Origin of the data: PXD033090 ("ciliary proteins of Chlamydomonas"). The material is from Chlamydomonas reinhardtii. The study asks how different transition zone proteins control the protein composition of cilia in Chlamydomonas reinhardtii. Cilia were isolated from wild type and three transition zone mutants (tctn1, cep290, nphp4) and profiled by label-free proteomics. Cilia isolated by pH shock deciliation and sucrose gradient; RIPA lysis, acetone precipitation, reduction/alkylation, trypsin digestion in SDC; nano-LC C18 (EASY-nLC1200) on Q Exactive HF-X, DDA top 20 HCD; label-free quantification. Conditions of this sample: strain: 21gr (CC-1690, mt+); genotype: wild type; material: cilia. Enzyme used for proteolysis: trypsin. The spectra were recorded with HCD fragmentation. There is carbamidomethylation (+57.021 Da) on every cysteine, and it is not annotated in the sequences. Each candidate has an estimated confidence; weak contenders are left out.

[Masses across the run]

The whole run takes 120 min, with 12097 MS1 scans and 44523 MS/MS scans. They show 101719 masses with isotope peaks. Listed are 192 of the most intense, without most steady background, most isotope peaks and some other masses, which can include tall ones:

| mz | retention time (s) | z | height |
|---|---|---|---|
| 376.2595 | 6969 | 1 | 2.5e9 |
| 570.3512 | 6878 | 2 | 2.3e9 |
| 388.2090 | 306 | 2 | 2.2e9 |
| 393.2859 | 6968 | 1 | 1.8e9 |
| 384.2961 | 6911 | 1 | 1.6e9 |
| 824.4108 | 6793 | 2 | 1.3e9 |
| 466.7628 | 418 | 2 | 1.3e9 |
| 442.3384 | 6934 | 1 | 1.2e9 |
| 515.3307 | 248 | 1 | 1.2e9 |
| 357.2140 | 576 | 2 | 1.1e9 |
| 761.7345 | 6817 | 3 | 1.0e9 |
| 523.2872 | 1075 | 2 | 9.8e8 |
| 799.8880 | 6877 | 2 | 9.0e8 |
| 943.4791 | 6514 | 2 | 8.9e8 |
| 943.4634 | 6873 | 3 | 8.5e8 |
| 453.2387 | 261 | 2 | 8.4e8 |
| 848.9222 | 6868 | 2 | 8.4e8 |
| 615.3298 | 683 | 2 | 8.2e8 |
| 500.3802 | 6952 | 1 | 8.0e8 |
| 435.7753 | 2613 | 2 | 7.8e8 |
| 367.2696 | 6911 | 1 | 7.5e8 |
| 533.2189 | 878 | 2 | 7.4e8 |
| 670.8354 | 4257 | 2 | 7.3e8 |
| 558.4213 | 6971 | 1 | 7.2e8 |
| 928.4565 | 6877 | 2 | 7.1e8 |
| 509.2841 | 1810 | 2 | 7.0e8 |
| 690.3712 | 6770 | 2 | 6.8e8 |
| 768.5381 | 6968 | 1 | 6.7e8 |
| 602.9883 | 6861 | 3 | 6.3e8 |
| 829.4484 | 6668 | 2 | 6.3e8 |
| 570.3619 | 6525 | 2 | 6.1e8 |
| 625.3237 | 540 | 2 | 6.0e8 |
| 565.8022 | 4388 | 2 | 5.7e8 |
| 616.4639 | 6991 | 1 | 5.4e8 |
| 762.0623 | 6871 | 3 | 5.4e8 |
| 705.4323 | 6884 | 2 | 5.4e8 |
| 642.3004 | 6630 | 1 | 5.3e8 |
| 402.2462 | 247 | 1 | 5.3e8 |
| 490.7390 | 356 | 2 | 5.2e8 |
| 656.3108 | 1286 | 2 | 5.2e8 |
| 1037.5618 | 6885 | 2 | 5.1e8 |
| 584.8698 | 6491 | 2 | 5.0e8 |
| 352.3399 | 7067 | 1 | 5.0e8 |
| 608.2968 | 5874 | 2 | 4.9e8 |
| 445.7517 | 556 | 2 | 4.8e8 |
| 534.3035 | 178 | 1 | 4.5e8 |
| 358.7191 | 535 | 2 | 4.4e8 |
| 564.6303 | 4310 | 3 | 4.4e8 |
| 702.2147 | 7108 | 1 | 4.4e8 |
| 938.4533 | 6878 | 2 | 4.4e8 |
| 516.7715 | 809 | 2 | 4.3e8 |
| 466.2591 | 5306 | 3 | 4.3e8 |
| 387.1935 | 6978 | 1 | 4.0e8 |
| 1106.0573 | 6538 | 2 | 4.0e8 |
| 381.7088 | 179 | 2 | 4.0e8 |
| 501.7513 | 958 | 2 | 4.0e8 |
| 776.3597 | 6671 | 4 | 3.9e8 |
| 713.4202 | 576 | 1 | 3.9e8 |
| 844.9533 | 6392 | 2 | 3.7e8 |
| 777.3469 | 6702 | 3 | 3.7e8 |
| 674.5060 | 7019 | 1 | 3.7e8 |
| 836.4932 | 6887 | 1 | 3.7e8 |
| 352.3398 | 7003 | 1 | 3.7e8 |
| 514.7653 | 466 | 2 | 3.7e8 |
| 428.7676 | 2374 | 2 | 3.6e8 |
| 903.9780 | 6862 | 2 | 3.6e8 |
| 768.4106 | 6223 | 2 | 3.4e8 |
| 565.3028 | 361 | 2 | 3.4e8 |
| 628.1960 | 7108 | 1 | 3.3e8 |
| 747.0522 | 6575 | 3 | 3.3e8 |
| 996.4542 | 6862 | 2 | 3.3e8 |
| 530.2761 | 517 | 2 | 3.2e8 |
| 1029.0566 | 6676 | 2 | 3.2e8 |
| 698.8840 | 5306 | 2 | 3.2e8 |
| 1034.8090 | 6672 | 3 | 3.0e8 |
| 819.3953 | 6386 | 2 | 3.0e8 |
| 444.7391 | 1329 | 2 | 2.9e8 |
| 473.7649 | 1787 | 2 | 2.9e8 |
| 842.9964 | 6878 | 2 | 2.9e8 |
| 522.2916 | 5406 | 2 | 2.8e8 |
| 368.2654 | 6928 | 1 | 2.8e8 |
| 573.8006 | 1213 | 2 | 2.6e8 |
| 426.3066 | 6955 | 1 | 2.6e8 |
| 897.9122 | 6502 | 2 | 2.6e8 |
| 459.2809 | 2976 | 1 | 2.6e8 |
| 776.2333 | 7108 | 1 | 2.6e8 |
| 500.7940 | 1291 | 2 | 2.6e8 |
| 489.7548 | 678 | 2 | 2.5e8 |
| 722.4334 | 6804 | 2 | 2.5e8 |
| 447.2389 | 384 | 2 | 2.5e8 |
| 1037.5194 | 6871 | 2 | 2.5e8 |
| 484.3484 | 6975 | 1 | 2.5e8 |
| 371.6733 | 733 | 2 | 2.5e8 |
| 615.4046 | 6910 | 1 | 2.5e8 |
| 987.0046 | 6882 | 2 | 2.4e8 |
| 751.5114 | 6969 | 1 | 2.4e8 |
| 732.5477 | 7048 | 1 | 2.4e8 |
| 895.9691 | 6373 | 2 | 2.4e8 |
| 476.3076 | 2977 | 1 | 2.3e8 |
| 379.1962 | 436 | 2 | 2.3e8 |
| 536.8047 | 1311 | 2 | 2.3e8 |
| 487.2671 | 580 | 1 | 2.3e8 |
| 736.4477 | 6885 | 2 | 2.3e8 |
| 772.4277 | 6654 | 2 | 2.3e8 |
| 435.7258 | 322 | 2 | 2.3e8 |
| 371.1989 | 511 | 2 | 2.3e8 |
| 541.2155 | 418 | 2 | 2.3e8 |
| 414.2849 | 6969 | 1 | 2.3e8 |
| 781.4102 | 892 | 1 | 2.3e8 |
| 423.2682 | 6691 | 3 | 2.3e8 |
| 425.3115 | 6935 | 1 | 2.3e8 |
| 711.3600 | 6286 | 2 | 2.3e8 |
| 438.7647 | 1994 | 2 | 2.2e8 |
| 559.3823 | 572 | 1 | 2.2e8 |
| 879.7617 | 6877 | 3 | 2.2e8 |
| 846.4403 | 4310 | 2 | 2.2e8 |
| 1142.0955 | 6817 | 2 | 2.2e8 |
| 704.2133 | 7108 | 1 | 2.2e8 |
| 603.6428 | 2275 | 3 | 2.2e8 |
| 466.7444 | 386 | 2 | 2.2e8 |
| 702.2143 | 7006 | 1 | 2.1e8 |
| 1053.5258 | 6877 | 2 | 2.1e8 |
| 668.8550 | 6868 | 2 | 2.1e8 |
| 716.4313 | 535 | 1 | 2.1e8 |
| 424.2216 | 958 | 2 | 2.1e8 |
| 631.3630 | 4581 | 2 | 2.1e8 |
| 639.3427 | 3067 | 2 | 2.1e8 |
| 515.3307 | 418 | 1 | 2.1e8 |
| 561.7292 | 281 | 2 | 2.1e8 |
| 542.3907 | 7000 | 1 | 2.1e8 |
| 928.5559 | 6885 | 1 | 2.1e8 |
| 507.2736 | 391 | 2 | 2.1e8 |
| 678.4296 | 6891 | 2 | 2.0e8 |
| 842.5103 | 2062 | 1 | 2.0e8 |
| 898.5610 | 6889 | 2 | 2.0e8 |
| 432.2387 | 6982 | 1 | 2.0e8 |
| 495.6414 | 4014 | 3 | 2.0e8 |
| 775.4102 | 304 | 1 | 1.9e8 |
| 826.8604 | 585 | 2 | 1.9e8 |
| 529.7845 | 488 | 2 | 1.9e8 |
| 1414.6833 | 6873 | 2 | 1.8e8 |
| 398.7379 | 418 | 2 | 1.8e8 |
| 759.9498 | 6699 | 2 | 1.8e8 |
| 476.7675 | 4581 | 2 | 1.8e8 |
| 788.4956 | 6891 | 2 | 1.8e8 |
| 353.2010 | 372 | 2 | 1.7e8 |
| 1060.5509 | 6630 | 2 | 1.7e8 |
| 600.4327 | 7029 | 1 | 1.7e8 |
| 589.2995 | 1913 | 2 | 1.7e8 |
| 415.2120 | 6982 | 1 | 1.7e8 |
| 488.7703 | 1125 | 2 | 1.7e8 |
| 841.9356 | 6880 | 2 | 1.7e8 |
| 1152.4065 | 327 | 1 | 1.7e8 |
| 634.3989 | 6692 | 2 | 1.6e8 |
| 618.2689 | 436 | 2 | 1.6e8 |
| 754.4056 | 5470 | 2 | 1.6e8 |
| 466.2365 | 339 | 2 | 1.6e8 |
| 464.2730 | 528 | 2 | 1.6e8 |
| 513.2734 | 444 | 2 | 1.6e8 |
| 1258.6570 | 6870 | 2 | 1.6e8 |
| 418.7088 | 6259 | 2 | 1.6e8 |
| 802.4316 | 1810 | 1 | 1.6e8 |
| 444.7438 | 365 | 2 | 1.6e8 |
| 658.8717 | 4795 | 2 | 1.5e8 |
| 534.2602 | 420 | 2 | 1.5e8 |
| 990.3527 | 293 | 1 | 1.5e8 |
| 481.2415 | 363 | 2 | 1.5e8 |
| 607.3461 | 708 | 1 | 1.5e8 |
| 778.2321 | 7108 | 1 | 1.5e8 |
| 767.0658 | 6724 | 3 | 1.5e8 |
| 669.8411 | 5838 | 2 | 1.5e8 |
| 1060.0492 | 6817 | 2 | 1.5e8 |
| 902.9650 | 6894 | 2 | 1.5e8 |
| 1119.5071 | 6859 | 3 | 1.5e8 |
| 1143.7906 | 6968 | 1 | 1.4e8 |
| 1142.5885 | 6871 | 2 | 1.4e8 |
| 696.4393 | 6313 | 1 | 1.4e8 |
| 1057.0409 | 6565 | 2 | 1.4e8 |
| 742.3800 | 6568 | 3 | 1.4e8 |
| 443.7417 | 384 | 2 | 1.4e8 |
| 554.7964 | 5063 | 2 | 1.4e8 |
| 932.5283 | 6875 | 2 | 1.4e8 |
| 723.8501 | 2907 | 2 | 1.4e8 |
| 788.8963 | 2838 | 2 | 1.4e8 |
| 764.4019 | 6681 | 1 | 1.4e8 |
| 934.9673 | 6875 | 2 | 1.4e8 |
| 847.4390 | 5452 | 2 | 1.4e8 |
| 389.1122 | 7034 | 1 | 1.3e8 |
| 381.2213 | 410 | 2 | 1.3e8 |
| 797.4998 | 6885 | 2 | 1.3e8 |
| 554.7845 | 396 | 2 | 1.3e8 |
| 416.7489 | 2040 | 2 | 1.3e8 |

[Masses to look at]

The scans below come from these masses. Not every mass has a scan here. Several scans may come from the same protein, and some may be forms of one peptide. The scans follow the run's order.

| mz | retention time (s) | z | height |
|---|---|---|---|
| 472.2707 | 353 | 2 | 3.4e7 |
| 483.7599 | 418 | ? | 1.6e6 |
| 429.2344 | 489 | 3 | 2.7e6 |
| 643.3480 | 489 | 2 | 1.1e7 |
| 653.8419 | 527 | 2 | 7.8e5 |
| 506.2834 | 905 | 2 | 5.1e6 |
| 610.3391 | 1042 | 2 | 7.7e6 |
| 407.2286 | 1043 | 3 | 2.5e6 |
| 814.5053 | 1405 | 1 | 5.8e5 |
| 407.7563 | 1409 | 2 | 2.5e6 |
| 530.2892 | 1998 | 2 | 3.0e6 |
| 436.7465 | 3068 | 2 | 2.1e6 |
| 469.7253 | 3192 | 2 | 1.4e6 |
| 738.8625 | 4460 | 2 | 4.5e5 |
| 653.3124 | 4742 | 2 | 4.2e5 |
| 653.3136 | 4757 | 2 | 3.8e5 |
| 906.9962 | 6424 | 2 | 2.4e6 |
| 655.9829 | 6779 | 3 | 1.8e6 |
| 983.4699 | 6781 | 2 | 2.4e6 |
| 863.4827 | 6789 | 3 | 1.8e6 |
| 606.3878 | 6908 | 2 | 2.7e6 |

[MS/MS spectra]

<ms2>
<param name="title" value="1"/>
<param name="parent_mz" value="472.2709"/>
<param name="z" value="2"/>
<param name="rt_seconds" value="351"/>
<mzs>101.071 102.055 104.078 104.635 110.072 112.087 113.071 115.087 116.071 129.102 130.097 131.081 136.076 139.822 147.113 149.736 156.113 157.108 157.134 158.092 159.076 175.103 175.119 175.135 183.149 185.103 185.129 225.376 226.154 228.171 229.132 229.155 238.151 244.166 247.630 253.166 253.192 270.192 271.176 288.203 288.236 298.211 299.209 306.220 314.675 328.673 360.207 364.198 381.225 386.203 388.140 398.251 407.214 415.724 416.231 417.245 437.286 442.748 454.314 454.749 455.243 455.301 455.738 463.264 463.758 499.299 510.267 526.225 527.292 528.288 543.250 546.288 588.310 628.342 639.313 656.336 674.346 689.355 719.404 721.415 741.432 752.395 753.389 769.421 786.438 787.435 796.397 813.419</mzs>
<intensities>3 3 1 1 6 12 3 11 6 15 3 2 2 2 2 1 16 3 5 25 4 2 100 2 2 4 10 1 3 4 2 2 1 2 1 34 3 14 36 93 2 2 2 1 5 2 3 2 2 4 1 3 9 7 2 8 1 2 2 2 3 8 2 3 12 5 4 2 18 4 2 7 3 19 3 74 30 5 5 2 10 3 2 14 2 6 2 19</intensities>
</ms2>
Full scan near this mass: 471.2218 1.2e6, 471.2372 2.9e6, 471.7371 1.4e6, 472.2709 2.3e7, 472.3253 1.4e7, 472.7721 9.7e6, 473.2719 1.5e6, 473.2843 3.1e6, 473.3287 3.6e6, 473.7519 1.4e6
Matched peaks: y1 175.119 | y2 288.203 | y3 417.245 | y4 546.288 | y5 674.346 | y6²⁺ 415.724 | b2 270.192 | b3 398.251 | b4 527.292 | b5 656.336 | b5²⁺ 328.673 | b6 769.421 | y1-H2O 157.108 | y1-NH3 158.092 | y2-NH3 271.176 | y6-NH3 813.419 | y6-NH3²⁺ 407.214 | b2-NH3 253.166 | b3-NH3 381.225 | b4-NH3 510.267 | b5-NH3 639.313 | b6-NH3 752.395 | a4 499.299 | a5 628.342 | precursor-H2O²⁺ 463.264 | precursor-NH3²⁺ 463.758 | int(RQEE) 543.250 | imm. Q 101.071 | imm. E 102.055 | imm. R-NH3 112.087
Best match: IRQEELR
Posterior probability: 80%
Also possible: RLQEELR (prob. 5%); something else (prob. 15%)

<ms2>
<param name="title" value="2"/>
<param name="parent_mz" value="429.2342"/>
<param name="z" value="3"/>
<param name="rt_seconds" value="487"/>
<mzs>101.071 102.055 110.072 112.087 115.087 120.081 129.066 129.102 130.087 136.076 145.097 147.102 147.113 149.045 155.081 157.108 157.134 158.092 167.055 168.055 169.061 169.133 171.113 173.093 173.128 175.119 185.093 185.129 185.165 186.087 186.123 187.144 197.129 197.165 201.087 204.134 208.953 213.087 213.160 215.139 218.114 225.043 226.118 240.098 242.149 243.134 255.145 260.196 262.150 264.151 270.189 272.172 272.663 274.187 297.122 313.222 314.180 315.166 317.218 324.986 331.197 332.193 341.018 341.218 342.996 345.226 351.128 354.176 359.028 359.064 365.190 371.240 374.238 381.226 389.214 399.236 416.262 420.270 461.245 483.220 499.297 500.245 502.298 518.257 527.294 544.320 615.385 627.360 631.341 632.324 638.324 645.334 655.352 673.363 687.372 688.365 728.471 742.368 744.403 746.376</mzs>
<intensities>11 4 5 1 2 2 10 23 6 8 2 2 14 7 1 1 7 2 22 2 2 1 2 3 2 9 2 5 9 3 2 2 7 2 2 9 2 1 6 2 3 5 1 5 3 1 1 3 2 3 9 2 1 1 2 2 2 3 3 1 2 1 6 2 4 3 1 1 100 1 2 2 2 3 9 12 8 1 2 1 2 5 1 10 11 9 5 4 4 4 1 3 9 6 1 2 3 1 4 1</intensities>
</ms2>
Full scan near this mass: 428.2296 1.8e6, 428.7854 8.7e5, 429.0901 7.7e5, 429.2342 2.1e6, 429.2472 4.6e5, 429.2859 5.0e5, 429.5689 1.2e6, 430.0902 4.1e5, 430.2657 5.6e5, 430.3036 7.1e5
Matched peaks: y1 147.113 | y2 204.134 | y3 332.193 | y4 389.214 | y5 518.257 | y6 631.341 | b2 270.189 | b3 399.236 | b4 527.294 | b4²⁺ 264.151 | b5 655.352 | y1-H2O 129.102 | y1-NH3 130.087 | y2-H2O 186.123 | y3-H2O 314.180 | y3-NH3 315.166 | y5-H2O 500.245 | y7-NH3 742.368 | b3-H2O 381.226 | b4-H2O²⁺ 255.145 | b5-NH3 638.324 | a3 371.240 | a4 499.297 | a5 627.360 | imm. Q 101.071 | imm. E 102.055 | imm. R-NH3 112.087
Best match: RLEQQLEGQGK
Posterior probability: 99%
Probably co-isolated: KLLQGAVK/2 at m/z 428.79, with y3 317.218 | y4 374.238 | y5 502.298 | y6 615.385 | y7 728.471

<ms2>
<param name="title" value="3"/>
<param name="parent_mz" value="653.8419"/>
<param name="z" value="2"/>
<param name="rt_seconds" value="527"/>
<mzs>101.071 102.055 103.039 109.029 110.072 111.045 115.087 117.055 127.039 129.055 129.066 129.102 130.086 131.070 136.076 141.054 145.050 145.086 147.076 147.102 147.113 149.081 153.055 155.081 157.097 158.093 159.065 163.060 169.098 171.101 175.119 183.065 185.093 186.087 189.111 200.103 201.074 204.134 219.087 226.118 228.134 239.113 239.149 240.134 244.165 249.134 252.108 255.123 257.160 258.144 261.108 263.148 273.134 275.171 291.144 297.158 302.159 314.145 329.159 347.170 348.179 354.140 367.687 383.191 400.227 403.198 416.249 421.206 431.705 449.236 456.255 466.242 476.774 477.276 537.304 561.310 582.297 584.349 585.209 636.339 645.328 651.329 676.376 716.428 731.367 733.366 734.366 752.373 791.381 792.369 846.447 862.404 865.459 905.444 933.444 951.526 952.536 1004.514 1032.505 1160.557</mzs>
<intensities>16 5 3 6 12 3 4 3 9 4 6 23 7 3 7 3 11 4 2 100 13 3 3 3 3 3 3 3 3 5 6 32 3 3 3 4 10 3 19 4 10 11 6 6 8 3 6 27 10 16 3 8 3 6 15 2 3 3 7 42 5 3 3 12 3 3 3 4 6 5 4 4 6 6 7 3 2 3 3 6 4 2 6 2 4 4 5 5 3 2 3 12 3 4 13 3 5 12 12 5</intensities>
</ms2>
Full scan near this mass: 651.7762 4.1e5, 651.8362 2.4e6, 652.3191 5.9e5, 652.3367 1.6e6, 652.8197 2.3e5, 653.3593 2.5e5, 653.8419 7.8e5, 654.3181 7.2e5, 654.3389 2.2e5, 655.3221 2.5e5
Matched peaks: y1 147.113 | y2 275.171 | b7 733.366 | b8 862.404 | b8²⁺ 431.705 | b9 933.444 | b10 1032.505 | b11 1160.557 | y1-H2O 129.102 | y1-NH3 130.086 | y2-H2O 257.160 | y2-NH3 258.144 | a9 905.444 | a10 1004.514 | precursor-NH3²⁺ 645.328 | imm. Q 101.071 | imm. E 102.055 | imm. Y 136.076
Best match: RAAYAAEEAVQK
Posterior probability: 90%

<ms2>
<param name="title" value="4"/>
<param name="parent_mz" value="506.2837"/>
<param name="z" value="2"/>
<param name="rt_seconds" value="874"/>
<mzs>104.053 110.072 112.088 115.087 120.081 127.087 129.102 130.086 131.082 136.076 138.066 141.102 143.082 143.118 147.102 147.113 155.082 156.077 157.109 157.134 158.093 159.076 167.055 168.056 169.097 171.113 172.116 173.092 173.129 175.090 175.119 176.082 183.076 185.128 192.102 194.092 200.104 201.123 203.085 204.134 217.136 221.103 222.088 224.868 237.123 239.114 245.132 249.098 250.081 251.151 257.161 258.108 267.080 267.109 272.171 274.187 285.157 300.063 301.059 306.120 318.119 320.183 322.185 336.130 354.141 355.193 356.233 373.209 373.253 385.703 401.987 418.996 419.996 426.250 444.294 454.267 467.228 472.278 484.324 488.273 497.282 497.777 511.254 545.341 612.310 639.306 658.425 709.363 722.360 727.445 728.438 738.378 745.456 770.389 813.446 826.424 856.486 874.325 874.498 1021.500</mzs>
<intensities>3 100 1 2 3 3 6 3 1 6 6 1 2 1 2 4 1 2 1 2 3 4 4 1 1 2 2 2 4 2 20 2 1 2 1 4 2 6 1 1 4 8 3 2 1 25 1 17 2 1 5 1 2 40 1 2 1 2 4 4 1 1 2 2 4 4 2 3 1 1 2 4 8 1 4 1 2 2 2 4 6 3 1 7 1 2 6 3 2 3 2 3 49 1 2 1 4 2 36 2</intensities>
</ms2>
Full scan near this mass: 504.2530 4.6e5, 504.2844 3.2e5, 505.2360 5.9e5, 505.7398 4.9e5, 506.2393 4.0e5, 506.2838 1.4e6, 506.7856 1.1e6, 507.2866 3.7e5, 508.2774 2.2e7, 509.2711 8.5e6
Matched peaks: y1 175.119 | y2 274.187 | y3 373.253 | y4 444.294 | y5 545.341 | y6 658.425 | y7 745.456 | y8 874.498 | b2 267.109 | b3 354.141 | b4 467.228 | b6 639.306 | b7 738.378 | y1-H2O 157.109 | y1-NH3 158.093 | y2-NH3 257.161 | y3-NH3 356.233 | y7-H2O 727.445 | y7-NH3 728.438 | y8-H2O 856.486 | b2-H2O 249.098 | b3-H2O 336.130 | a2 239.114 | precursor-H2O²⁺ 497.282 | int(AV-CO) 143.118 | int(TA-H2O) 155.082 | int(AV) 171.113 | int(TA) 173.092 | int(SL-CO) 173.129 | int(SL) 201.123 | int(SLTA) 373.209 | imm. H 110.072 | imm. R-NH3 112.088
Best match: HESLTAVVR
Posterior probability: 99%

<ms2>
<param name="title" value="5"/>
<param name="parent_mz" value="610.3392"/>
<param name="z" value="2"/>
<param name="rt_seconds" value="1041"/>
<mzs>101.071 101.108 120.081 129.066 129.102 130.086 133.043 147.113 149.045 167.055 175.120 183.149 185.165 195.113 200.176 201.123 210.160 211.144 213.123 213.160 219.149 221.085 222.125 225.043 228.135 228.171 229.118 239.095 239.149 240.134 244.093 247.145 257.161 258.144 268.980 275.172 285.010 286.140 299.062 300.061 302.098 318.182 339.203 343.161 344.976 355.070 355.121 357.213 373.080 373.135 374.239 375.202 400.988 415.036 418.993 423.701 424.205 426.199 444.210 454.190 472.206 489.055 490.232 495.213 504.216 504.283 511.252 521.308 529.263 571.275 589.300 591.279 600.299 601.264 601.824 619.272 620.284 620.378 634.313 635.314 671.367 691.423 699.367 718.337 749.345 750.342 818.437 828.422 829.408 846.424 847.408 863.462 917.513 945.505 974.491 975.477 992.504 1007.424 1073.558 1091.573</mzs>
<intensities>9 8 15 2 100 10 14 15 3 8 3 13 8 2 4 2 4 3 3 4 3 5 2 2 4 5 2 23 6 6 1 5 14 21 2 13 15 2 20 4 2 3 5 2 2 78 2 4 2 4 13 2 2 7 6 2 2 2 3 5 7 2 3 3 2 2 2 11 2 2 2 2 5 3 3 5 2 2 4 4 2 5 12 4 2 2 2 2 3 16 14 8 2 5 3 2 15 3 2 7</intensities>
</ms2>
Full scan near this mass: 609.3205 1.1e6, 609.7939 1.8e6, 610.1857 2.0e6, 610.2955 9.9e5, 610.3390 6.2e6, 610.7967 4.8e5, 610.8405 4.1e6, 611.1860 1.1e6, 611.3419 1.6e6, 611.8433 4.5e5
Matched peaks: y1 147.113 | y2 275.172 | y3 374.239 | y4 521.308 | y5 620.378 | y8 863.462 | y9 992.504 | y10 1091.573 | b2 228.171 | b3 357.213 | b5 529.263 | b6 600.299 | b7 699.367 | b9 945.505 | b10 1073.558 | y1-H2O 129.102 | y1-NH3 130.086 | y2-H2O 257.161 | y2-NH3 258.144 | y4-NH3 504.283 | y9-H2O 974.491 | y9-NH3 975.477 | b2-H2O 210.160 | b2-NH3 211.144 | b3-H2O 339.203 | b5-H2O 511.252 | b8-H2O 828.422 | b8-NH3 829.408 | a1 101.108 | a2 200.176 | a9 917.513 | precursor-NH3²⁺ 601.824 | int(GDA) 244.093 | int(VEG) 286.140 | int(EGD) 302.098 | int(AVF) 318.182 | int(GDAV) 343.161 | int(EGDA) 373.135 | int(FVQ) 375.202 | imm. Q 101.071 | imm. F 120.081
Best match: KVEGDAVFVQK
Posterior probability: 99%

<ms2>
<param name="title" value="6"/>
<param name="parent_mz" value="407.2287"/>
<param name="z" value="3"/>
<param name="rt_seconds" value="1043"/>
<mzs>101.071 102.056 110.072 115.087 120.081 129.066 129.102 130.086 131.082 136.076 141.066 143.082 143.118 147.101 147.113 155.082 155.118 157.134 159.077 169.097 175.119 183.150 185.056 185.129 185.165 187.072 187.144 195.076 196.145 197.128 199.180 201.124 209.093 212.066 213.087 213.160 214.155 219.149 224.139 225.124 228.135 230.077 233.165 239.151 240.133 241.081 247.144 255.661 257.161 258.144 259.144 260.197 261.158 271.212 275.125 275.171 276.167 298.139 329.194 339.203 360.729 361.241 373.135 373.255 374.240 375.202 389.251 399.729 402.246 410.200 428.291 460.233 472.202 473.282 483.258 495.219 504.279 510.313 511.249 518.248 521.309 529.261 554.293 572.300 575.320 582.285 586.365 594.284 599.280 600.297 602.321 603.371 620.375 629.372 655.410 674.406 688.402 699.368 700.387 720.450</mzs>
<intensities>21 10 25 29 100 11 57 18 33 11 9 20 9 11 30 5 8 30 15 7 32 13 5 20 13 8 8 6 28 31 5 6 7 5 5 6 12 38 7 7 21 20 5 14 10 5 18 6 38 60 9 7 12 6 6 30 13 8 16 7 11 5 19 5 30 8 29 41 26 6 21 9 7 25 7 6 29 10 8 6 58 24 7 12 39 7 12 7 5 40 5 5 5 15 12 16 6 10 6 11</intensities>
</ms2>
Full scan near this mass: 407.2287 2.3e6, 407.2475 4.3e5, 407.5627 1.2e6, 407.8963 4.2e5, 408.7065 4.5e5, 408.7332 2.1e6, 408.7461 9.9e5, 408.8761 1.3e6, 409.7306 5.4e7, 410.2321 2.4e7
The same neutral mass as scan 5, at another charge and at about the same time. Recurring here: scan 5's b5, b6, b7, y1, y2, y3, y4 and y5.
Matched peaks: y1 147.113 | y2 275.171 | y3 374.240 | y4 521.309 | y4²⁺ 261.158 | y5 620.375 | b5 529.261 | b6 600.297 | b7 699.368 | y1-H2O 129.102 | y1-NH3 130.086 | y2-H2O 257.161 | y2-NH3 258.144 | y4-NH3 504.279 | b3-H2O 339.203 | b5-H2O 511.249 | b6-H2O 582.285 | a6 572.300 | int(EGDA) 373.135 | int(FVQ) 375.202 | imm. Q 101.071 | imm. E 102.056 | imm. F 120.081
Best match: KVEGDAVFVQK
Posterior probability: 99%

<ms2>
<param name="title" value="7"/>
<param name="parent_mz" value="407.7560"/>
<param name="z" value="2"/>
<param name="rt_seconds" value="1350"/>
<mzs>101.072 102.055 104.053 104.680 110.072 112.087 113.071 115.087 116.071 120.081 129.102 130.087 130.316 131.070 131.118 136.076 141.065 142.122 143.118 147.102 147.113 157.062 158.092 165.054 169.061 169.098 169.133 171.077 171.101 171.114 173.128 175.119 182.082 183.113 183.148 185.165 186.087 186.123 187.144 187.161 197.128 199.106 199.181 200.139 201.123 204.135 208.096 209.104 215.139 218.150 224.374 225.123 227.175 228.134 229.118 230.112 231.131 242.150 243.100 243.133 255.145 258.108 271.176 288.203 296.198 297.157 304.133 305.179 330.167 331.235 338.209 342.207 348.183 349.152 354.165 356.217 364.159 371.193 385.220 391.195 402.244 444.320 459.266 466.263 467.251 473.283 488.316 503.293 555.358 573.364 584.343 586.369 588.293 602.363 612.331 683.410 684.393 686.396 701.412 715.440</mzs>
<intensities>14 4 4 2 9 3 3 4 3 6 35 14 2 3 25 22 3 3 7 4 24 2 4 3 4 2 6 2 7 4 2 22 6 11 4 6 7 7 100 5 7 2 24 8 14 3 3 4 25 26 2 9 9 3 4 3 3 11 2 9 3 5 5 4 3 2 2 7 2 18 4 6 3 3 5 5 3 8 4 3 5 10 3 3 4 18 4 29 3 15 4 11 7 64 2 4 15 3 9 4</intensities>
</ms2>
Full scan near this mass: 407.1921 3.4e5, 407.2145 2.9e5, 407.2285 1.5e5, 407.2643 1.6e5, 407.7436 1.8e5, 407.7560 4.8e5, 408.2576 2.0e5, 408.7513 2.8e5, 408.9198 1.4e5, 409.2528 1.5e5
Matched peaks: y1 147.113 | y2 218.150 | y3 331.235 | y4 444.320 | y5 573.364 | b2 242.150 | b3 371.193 | y1-H2O 129.102 | y1-NH3 130.087 | y2-H2O 200.139 | y2-NH3 201.123 | y6-H2O 683.410 | y6-NH3 684.393 | y6-H2O²⁺ 342.207 | b2-NH3 225.123 | b3-NH3 354.165 | b4-H2O 466.263 | b4-NH3 467.251 | int(EIL-H2O) 338.209 | int(EIL) 356.217 | imm. Q 101.072 | imm. E 102.055
Best match: LQEILAK
Posterior probability: 99%

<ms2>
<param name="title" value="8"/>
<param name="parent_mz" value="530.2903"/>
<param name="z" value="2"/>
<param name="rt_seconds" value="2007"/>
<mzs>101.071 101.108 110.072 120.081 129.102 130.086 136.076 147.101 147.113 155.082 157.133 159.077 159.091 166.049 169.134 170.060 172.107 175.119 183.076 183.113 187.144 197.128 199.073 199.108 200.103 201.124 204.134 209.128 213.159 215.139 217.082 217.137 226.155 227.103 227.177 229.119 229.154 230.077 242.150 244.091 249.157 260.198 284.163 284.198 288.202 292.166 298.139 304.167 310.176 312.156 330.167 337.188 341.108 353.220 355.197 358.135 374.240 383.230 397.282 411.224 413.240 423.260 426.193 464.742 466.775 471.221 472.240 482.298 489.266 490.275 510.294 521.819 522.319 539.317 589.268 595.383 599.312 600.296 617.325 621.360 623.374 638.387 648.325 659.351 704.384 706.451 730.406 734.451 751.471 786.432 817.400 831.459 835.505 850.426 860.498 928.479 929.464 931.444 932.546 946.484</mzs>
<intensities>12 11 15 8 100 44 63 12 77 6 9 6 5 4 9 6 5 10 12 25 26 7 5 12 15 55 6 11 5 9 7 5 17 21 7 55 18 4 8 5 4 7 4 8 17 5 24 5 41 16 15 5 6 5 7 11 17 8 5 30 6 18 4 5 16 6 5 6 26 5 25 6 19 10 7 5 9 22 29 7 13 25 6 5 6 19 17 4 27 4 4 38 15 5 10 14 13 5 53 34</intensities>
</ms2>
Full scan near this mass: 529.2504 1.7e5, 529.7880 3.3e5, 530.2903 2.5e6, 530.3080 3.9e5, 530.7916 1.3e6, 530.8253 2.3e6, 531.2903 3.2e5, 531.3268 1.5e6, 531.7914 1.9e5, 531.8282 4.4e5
Matched peaks: y1 147.113 | y2 260.198 | y3 374.240 | y4 489.266 | y5 617.325 | y6 730.406 | y7 831.459 | y8 946.484 | b2 229.119 | b3 330.167 | y1-H2O 129.102 | y1-NH3 130.086 | y4-NH3 472.240 | y5-H2O 599.312 | y5-NH3 600.296 | y8-H2O 928.479 | y8-NH3 929.464 | y8-H2O²⁺ 464.742 | b3-H2O 312.156 | a2 201.124 | int(QDN) 358.135 | int(LQDN) 471.221 | imm. Q 101.071 | imm. K 101.108
Best match: IDTLQDNLK
Posterior probability: 99%
Probably co-isolated: KPEALVLYK/2 at m/z 530.83, with b2 226.155 | y2 310.176 | b3 355.197 | y3 423.260 | b5 539.317 | b6 638.387 | y6 706.451 | b7 751.471 | y8 932.546

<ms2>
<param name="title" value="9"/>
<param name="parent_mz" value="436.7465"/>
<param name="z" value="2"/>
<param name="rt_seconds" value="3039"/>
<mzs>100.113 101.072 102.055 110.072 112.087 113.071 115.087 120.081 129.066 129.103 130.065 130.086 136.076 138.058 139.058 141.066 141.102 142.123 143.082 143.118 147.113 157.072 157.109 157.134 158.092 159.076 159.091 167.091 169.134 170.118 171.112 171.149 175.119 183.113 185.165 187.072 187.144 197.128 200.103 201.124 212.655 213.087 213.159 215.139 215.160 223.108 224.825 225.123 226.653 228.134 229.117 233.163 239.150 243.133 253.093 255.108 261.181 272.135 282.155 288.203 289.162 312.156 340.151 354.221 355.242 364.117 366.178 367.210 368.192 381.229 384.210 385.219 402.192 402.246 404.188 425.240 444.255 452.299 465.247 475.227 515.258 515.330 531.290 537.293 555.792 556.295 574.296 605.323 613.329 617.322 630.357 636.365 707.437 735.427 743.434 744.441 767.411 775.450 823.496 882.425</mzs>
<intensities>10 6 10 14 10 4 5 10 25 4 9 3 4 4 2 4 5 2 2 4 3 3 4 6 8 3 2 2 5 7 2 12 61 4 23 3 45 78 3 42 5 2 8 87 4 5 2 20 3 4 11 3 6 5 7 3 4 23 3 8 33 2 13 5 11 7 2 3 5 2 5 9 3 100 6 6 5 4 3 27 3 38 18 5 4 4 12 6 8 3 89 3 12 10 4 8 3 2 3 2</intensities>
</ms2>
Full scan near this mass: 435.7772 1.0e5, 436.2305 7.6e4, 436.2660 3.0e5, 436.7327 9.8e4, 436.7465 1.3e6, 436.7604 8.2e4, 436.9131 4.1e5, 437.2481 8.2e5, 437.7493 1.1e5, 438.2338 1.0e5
Matched peaks: y1 175.119 | y2 289.162 | y3 402.246 | y4 515.330 | y5 630.357 | y6 743.434 | b2 243.133 | y1-H2O 157.109 | y1-NH3 158.092 | y2-NH3 272.135 | y3-NH3 385.219 | y5-NH3 613.329 | b2-H2O 225.123 | b3-H2O 340.151 | a1 102.055 | a2 215.139 | int(ID-CO) 201.124 | int(LN) 228.134 | int(ID) 229.117 | imm. R-NH3 112.087
Best match: EIDILNR
Posterior probability: 99%

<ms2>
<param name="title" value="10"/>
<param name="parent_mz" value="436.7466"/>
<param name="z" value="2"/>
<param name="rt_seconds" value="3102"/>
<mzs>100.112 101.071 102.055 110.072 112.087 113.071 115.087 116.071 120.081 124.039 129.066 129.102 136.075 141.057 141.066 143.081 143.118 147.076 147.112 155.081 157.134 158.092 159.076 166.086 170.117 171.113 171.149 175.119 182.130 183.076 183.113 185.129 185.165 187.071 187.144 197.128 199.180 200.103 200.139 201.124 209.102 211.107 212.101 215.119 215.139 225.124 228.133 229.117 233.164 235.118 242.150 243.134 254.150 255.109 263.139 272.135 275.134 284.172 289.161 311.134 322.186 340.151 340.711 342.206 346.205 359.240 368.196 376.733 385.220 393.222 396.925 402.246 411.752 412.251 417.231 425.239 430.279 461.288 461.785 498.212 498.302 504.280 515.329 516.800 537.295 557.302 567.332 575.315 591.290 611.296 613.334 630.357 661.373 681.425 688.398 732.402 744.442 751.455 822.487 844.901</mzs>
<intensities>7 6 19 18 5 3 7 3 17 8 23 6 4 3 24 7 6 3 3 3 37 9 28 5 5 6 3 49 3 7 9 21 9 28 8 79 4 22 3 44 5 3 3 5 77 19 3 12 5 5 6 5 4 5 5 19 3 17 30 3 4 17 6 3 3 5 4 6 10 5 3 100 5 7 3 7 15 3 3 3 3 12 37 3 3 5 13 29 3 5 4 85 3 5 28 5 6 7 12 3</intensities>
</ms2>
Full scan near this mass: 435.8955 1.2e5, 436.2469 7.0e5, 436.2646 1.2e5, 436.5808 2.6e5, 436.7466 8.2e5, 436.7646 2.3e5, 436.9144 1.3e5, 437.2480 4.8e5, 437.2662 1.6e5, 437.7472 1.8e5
The same precursor as scan 9. Shared peaks include scan 9's b2, y1, y2, y3, y4 and y5.
Matched peaks: y1 175.119 | y2 289.161 | y3 402.246 | y4 515.329 | y5 630.357 | b2 243.134 | y1-NH3 158.092 | y2-NH3 272.135 | y3-NH3 385.220 | y4-NH3 498.302 | y5-NH3 613.334 | b2-H2O 225.124 | b3-H2O 340.151 | a1 102.055 | a2 215.139 | imm. R-NH3 112.087
Best match: EIDILNR
Posterior probability: 98%

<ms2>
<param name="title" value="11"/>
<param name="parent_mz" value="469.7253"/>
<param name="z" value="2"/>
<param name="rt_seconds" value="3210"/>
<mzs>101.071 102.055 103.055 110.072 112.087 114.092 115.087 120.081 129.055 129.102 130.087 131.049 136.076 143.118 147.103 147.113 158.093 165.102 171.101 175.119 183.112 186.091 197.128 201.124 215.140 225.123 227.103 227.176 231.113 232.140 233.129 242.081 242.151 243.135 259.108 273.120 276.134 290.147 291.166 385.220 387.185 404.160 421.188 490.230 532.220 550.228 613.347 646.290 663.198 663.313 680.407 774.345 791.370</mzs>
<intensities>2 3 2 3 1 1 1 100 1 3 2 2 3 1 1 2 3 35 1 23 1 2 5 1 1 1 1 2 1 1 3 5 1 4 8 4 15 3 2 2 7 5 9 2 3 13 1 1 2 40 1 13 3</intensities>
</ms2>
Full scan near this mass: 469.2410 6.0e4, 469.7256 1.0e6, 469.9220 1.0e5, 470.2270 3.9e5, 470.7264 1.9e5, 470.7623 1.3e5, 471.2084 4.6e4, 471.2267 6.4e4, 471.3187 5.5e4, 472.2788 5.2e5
Matched peaks: y1 175.119 | y2 290.147 | y3 421.188 | y4 550.228 | y5 663.313 | y6 791.370 | b2 276.134 | y1-NH3 158.093 | y2-NH3 273.120 | y3-NH3 404.160 | y4-H2O 532.220 | y5-NH3 646.290 | y6-NH3 774.345 | y6-H2O²⁺ 387.185 | b2-NH3 259.108 | int(LE-CO) 215.140 | int(LE-H2O) 225.123 | int(QL) 242.151 | int(LE) 243.135 | imm. Q 101.071 | imm. E 102.055 | imm. R-NH3 112.087 | imm. F 120.081
Best match: FQLEMDR
Posterior probability: 99%

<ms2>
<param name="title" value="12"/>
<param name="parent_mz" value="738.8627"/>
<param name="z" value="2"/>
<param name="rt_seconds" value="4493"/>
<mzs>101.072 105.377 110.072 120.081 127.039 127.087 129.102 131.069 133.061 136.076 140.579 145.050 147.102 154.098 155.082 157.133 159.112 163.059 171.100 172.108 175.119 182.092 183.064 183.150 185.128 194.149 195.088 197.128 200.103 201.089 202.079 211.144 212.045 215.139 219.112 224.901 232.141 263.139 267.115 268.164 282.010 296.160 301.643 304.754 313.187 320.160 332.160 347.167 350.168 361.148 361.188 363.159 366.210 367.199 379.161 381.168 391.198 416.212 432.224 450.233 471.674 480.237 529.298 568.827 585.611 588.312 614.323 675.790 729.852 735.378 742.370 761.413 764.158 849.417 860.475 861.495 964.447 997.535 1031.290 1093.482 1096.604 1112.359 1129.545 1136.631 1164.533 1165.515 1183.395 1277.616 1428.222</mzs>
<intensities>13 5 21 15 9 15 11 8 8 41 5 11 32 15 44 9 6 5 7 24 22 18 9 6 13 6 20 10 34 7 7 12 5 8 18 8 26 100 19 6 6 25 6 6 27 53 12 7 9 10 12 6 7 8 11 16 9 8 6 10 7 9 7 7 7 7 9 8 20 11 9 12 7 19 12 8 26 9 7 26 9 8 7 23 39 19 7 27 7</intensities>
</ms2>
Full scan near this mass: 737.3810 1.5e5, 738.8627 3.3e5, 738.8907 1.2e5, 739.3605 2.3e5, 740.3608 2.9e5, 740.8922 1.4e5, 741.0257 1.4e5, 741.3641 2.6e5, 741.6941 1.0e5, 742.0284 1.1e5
Matched peaks: y1 175.119 | y2 232.141 | y3 361.188 | y5 588.312 | y6 735.378 | y7 849.417 | y8 964.447 | y9 1093.482 | y10 1164.533 | y11 1277.616 | b2 200.103 | b3 313.187 | y7-H2O²⁺ 416.212 | b2-H2O 182.092 | b3-NH3 296.160 | b4-H2O 366.210 | b4-NH3 367.199 | a1 101.072 | a2 172.108 | precursor-H2O²⁺ 729.852 | imm. F 120.081
Best match: QALAEDNFNLEGR
Posterior probability: 99%
Probably co-isolated: HGWVHVSTGDLLR/2 at m/z 738.89, with b2 195.088 | b3 381.168 | b4 480.237 | y7 761.413 | y10 1096.604

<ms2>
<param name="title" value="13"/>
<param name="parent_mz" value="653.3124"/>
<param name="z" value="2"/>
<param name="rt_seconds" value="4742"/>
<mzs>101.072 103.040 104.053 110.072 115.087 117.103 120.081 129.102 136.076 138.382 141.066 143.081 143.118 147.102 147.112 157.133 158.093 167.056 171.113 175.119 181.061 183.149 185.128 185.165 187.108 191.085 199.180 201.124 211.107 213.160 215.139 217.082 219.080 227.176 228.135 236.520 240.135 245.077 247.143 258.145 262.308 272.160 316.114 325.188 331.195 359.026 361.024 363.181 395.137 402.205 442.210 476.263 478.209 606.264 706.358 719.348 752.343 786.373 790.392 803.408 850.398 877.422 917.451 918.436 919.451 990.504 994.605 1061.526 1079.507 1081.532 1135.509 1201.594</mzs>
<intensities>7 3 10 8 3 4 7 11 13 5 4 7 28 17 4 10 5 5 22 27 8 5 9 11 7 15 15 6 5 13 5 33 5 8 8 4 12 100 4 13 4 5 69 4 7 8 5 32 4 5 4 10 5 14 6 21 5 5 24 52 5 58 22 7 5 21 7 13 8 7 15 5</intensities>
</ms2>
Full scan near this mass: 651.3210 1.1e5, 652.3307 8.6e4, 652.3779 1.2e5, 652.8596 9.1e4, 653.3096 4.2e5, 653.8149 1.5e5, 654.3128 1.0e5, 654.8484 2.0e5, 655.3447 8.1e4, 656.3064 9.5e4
Matched peaks: y1 175.119 | y3 363.181 | y4 478.209 | y5 606.264 | y6 719.348 | y7 790.392 | y8 877.422 | y9 990.504 | b2 245.077 | b3 316.114 | y1-NH3 158.093 | a2 217.082 | int(AL-CO) 157.133 | int(AL) 185.128 | int(LS) 201.124 | int(ALS) 272.160 | imm. Q 101.072 | imm. M 104.053
Best match: DEALSAIQDGMR
Posterior probability: 99%

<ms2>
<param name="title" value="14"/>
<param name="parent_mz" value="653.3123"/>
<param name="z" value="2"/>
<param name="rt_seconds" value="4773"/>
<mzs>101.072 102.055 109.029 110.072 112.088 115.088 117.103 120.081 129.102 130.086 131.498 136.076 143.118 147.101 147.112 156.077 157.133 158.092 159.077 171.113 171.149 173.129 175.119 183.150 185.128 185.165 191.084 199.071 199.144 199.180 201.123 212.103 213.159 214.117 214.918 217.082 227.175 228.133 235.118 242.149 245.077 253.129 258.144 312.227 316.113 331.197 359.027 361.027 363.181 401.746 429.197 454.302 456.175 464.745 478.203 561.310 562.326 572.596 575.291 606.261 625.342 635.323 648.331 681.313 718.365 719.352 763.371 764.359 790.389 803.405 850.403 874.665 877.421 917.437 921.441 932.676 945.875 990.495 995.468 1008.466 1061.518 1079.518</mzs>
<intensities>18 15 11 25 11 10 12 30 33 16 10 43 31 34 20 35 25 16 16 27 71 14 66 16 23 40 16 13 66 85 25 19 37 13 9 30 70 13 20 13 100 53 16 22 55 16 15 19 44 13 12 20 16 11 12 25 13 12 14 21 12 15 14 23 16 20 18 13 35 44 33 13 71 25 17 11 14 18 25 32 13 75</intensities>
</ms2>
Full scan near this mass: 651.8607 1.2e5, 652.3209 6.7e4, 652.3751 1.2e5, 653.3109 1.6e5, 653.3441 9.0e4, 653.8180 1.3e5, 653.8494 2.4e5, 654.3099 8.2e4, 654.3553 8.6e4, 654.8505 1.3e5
The same precursor as scan 13. The peaks in common include that scan's y1, y3, y4, y5, y6, y7, y8 and y9.
Matched peaks: y1 175.119 | y3 363.181 | y4 478.203 | y5 606.261 | y6 719.352 | y7 790.389 | y8 877.421 | y9 990.495 | b2 245.077 | b3 316.113 | b4 429.197 | y1-NH3 158.092 | a2 217.082 | imm. Q 101.072 | imm. E 102.055 | imm. R-NH3 112.088
Best match: DEALSAIQDGMR
Posterior probability: 99%

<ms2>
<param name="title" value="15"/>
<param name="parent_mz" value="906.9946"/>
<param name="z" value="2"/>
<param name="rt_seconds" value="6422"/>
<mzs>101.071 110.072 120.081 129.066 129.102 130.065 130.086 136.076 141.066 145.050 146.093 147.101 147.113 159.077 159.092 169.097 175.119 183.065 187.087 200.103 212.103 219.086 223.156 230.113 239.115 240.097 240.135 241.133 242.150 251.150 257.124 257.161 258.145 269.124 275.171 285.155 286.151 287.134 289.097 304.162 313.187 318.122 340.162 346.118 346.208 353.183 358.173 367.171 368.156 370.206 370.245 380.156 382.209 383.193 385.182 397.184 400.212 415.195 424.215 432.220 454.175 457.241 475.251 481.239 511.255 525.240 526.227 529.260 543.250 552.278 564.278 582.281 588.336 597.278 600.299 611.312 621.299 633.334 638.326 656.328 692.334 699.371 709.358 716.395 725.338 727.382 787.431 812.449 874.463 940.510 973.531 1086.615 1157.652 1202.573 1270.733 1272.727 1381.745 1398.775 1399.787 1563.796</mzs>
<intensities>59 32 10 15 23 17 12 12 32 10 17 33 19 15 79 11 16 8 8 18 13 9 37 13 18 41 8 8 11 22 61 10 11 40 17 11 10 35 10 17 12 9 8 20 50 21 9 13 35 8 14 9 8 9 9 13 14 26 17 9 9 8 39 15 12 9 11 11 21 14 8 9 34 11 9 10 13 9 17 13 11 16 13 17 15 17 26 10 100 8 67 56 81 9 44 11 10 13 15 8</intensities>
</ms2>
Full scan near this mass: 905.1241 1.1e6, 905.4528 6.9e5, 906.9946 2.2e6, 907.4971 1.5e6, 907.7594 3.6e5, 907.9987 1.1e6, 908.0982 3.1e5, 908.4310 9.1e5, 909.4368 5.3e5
Matched peaks: y1 147.113 | y2 275.171 | y3 346.208 | y4 475.251 | y5 588.336 | y6 716.395 | y7 787.431 | y8 874.463 | y9 973.531 | y10 1086.615 | y11 1157.652 | y12 1270.733 | b2 159.077 | b3 287.134 | b4 415.195 | b5 543.250 | b6 656.328 | b7 727.382 | y1-H2O 129.102 | y1-NH3 130.086 | y2-H2O 257.161 | y2-NH3 258.145 | y4-H2O 457.241 | y6-NH3 699.371 | b2-H2O 141.066 | b3-H2O 269.124 | b4-H2O 397.184 | b5-H2O 525.240 | b5-NH3 526.227 | b6-H2O 638.326 | b7-H2O 709.358 | int(AQ) 200.103 | int(TQ-H2O) 212.103 | int(TQ) 230.113 | int(QL) 242.150 | int(QQ) 257.124 | int(QLA) 313.187 | int(TQQ-H2O) 340.162 | int(TQQ) 358.173 | int(QQL) 370.206 | int(QQQ) 385.182 | imm. Q 101.071
Best match: GTQQQLALVSAQLEAQK
Posterior probability: 99%

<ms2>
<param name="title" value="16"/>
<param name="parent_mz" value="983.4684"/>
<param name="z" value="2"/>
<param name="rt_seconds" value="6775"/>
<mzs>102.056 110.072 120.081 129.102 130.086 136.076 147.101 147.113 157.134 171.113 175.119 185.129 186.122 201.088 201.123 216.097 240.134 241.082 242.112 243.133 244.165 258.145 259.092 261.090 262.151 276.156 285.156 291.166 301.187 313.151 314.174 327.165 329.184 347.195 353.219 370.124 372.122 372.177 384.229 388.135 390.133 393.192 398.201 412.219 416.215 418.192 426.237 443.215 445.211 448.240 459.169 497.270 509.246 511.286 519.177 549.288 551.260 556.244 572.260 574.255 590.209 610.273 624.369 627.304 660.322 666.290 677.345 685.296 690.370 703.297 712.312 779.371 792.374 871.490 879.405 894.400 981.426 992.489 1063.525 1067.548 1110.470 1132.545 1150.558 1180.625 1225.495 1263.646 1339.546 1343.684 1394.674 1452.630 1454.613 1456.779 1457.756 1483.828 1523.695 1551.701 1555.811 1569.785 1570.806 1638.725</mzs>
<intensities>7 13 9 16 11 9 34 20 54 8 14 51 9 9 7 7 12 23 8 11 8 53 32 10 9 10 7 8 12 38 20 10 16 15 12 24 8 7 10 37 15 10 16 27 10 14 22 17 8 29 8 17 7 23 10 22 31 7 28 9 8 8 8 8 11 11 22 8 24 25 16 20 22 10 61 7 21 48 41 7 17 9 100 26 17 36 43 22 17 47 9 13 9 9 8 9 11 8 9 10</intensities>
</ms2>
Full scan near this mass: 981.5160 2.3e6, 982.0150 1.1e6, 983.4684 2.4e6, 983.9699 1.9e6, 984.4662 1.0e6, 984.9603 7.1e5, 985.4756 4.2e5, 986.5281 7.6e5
Matched peaks: y1 147.113 | y2 276.156 | y3 347.195 | y4 448.240 | y5 549.288 | y6 677.345 | y7 792.374 | y8 879.405 | y9 992.489 | y10 1063.525 | y11 1150.558 | y12 1263.646 | y13 1394.674 | b2 185.129 | b3 314.174 | b4 443.215 | b5 572.260 | b6 703.297 | y1-H2O 129.102 | y1-NH3 130.086 | y2-H2O 258.145 | y3-H2O 329.184 | y6-NH3 660.322 | y11-H2O 1132.545 | a2 157.134 | int(AE) 201.088 | int(LS) 201.123 | int(EE-H2O) 241.082 | int(IE) 243.133 | int(EE) 259.092 | int(EM) 261.090 | int(EEE-H2O) 370.124 | int(EEM-H2O) 372.122 | int(IEE) 372.177 | int(EEE) 388.135 | int(EEM) 390.133 | int(EEEM) 519.177 | imm. E 102.056
Best match: AIEEEMLSALSDQTTAEK
Posterior probability: 99%

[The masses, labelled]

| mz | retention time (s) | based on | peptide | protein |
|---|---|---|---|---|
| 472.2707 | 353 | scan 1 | IRQEELR (uncertain) | - |
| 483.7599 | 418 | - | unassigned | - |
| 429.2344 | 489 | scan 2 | RLEQQLEGQGK | FAP172 |
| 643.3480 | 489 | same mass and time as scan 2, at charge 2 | RLEQQLEGQGK | FAP172 |
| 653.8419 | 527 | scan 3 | RAAYAAEEAVQK | FAP172 |
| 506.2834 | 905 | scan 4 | HESLTAVVR | FAP172 |
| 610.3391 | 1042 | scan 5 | KVEGDAVFVQK | FAP172 |
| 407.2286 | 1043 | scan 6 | KVEGDAVFVQK | FAP172 |
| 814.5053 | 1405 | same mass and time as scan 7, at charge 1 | LQEILAK | FAP172 |
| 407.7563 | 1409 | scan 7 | LQEILAK | FAP172 |
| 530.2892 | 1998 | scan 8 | IDTLQDNLK | FAP172 |
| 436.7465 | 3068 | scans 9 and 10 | EIDILNR | FAP172 |
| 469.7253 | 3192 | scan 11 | FQLEMDR | FAP172 |
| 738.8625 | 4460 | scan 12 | QALAEDNFNLEGR | FAP172 |
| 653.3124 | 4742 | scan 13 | DEALSAIQDGMR | FAP172 |
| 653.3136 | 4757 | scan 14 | DEALSAIQDGMR | FAP172 |
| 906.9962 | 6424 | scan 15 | GTQQQLALVSAQLEAQK | FAP172 |
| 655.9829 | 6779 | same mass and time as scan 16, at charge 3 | AIEEEMLSALSDQTTAEK | FAP172 |
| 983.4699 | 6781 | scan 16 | AIEEEMLSALSDQTTAEK | FAP172 |
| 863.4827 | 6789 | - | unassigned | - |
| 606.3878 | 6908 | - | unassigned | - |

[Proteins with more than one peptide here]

- Scans 2, 3, 4, 5, 6, 7, 8, 9, 10, 11, 12, 13, 14, 15 and 16: 12 peptides of Flagellar-associated protein 172 (FAP172, A0A0A1GYE8). These scans cover residues 134-140, 164-175, 187-212, 254-265, 292-311, 323-329, 371-388, 473-479, 559-569 and 600-612 of its 904 residues.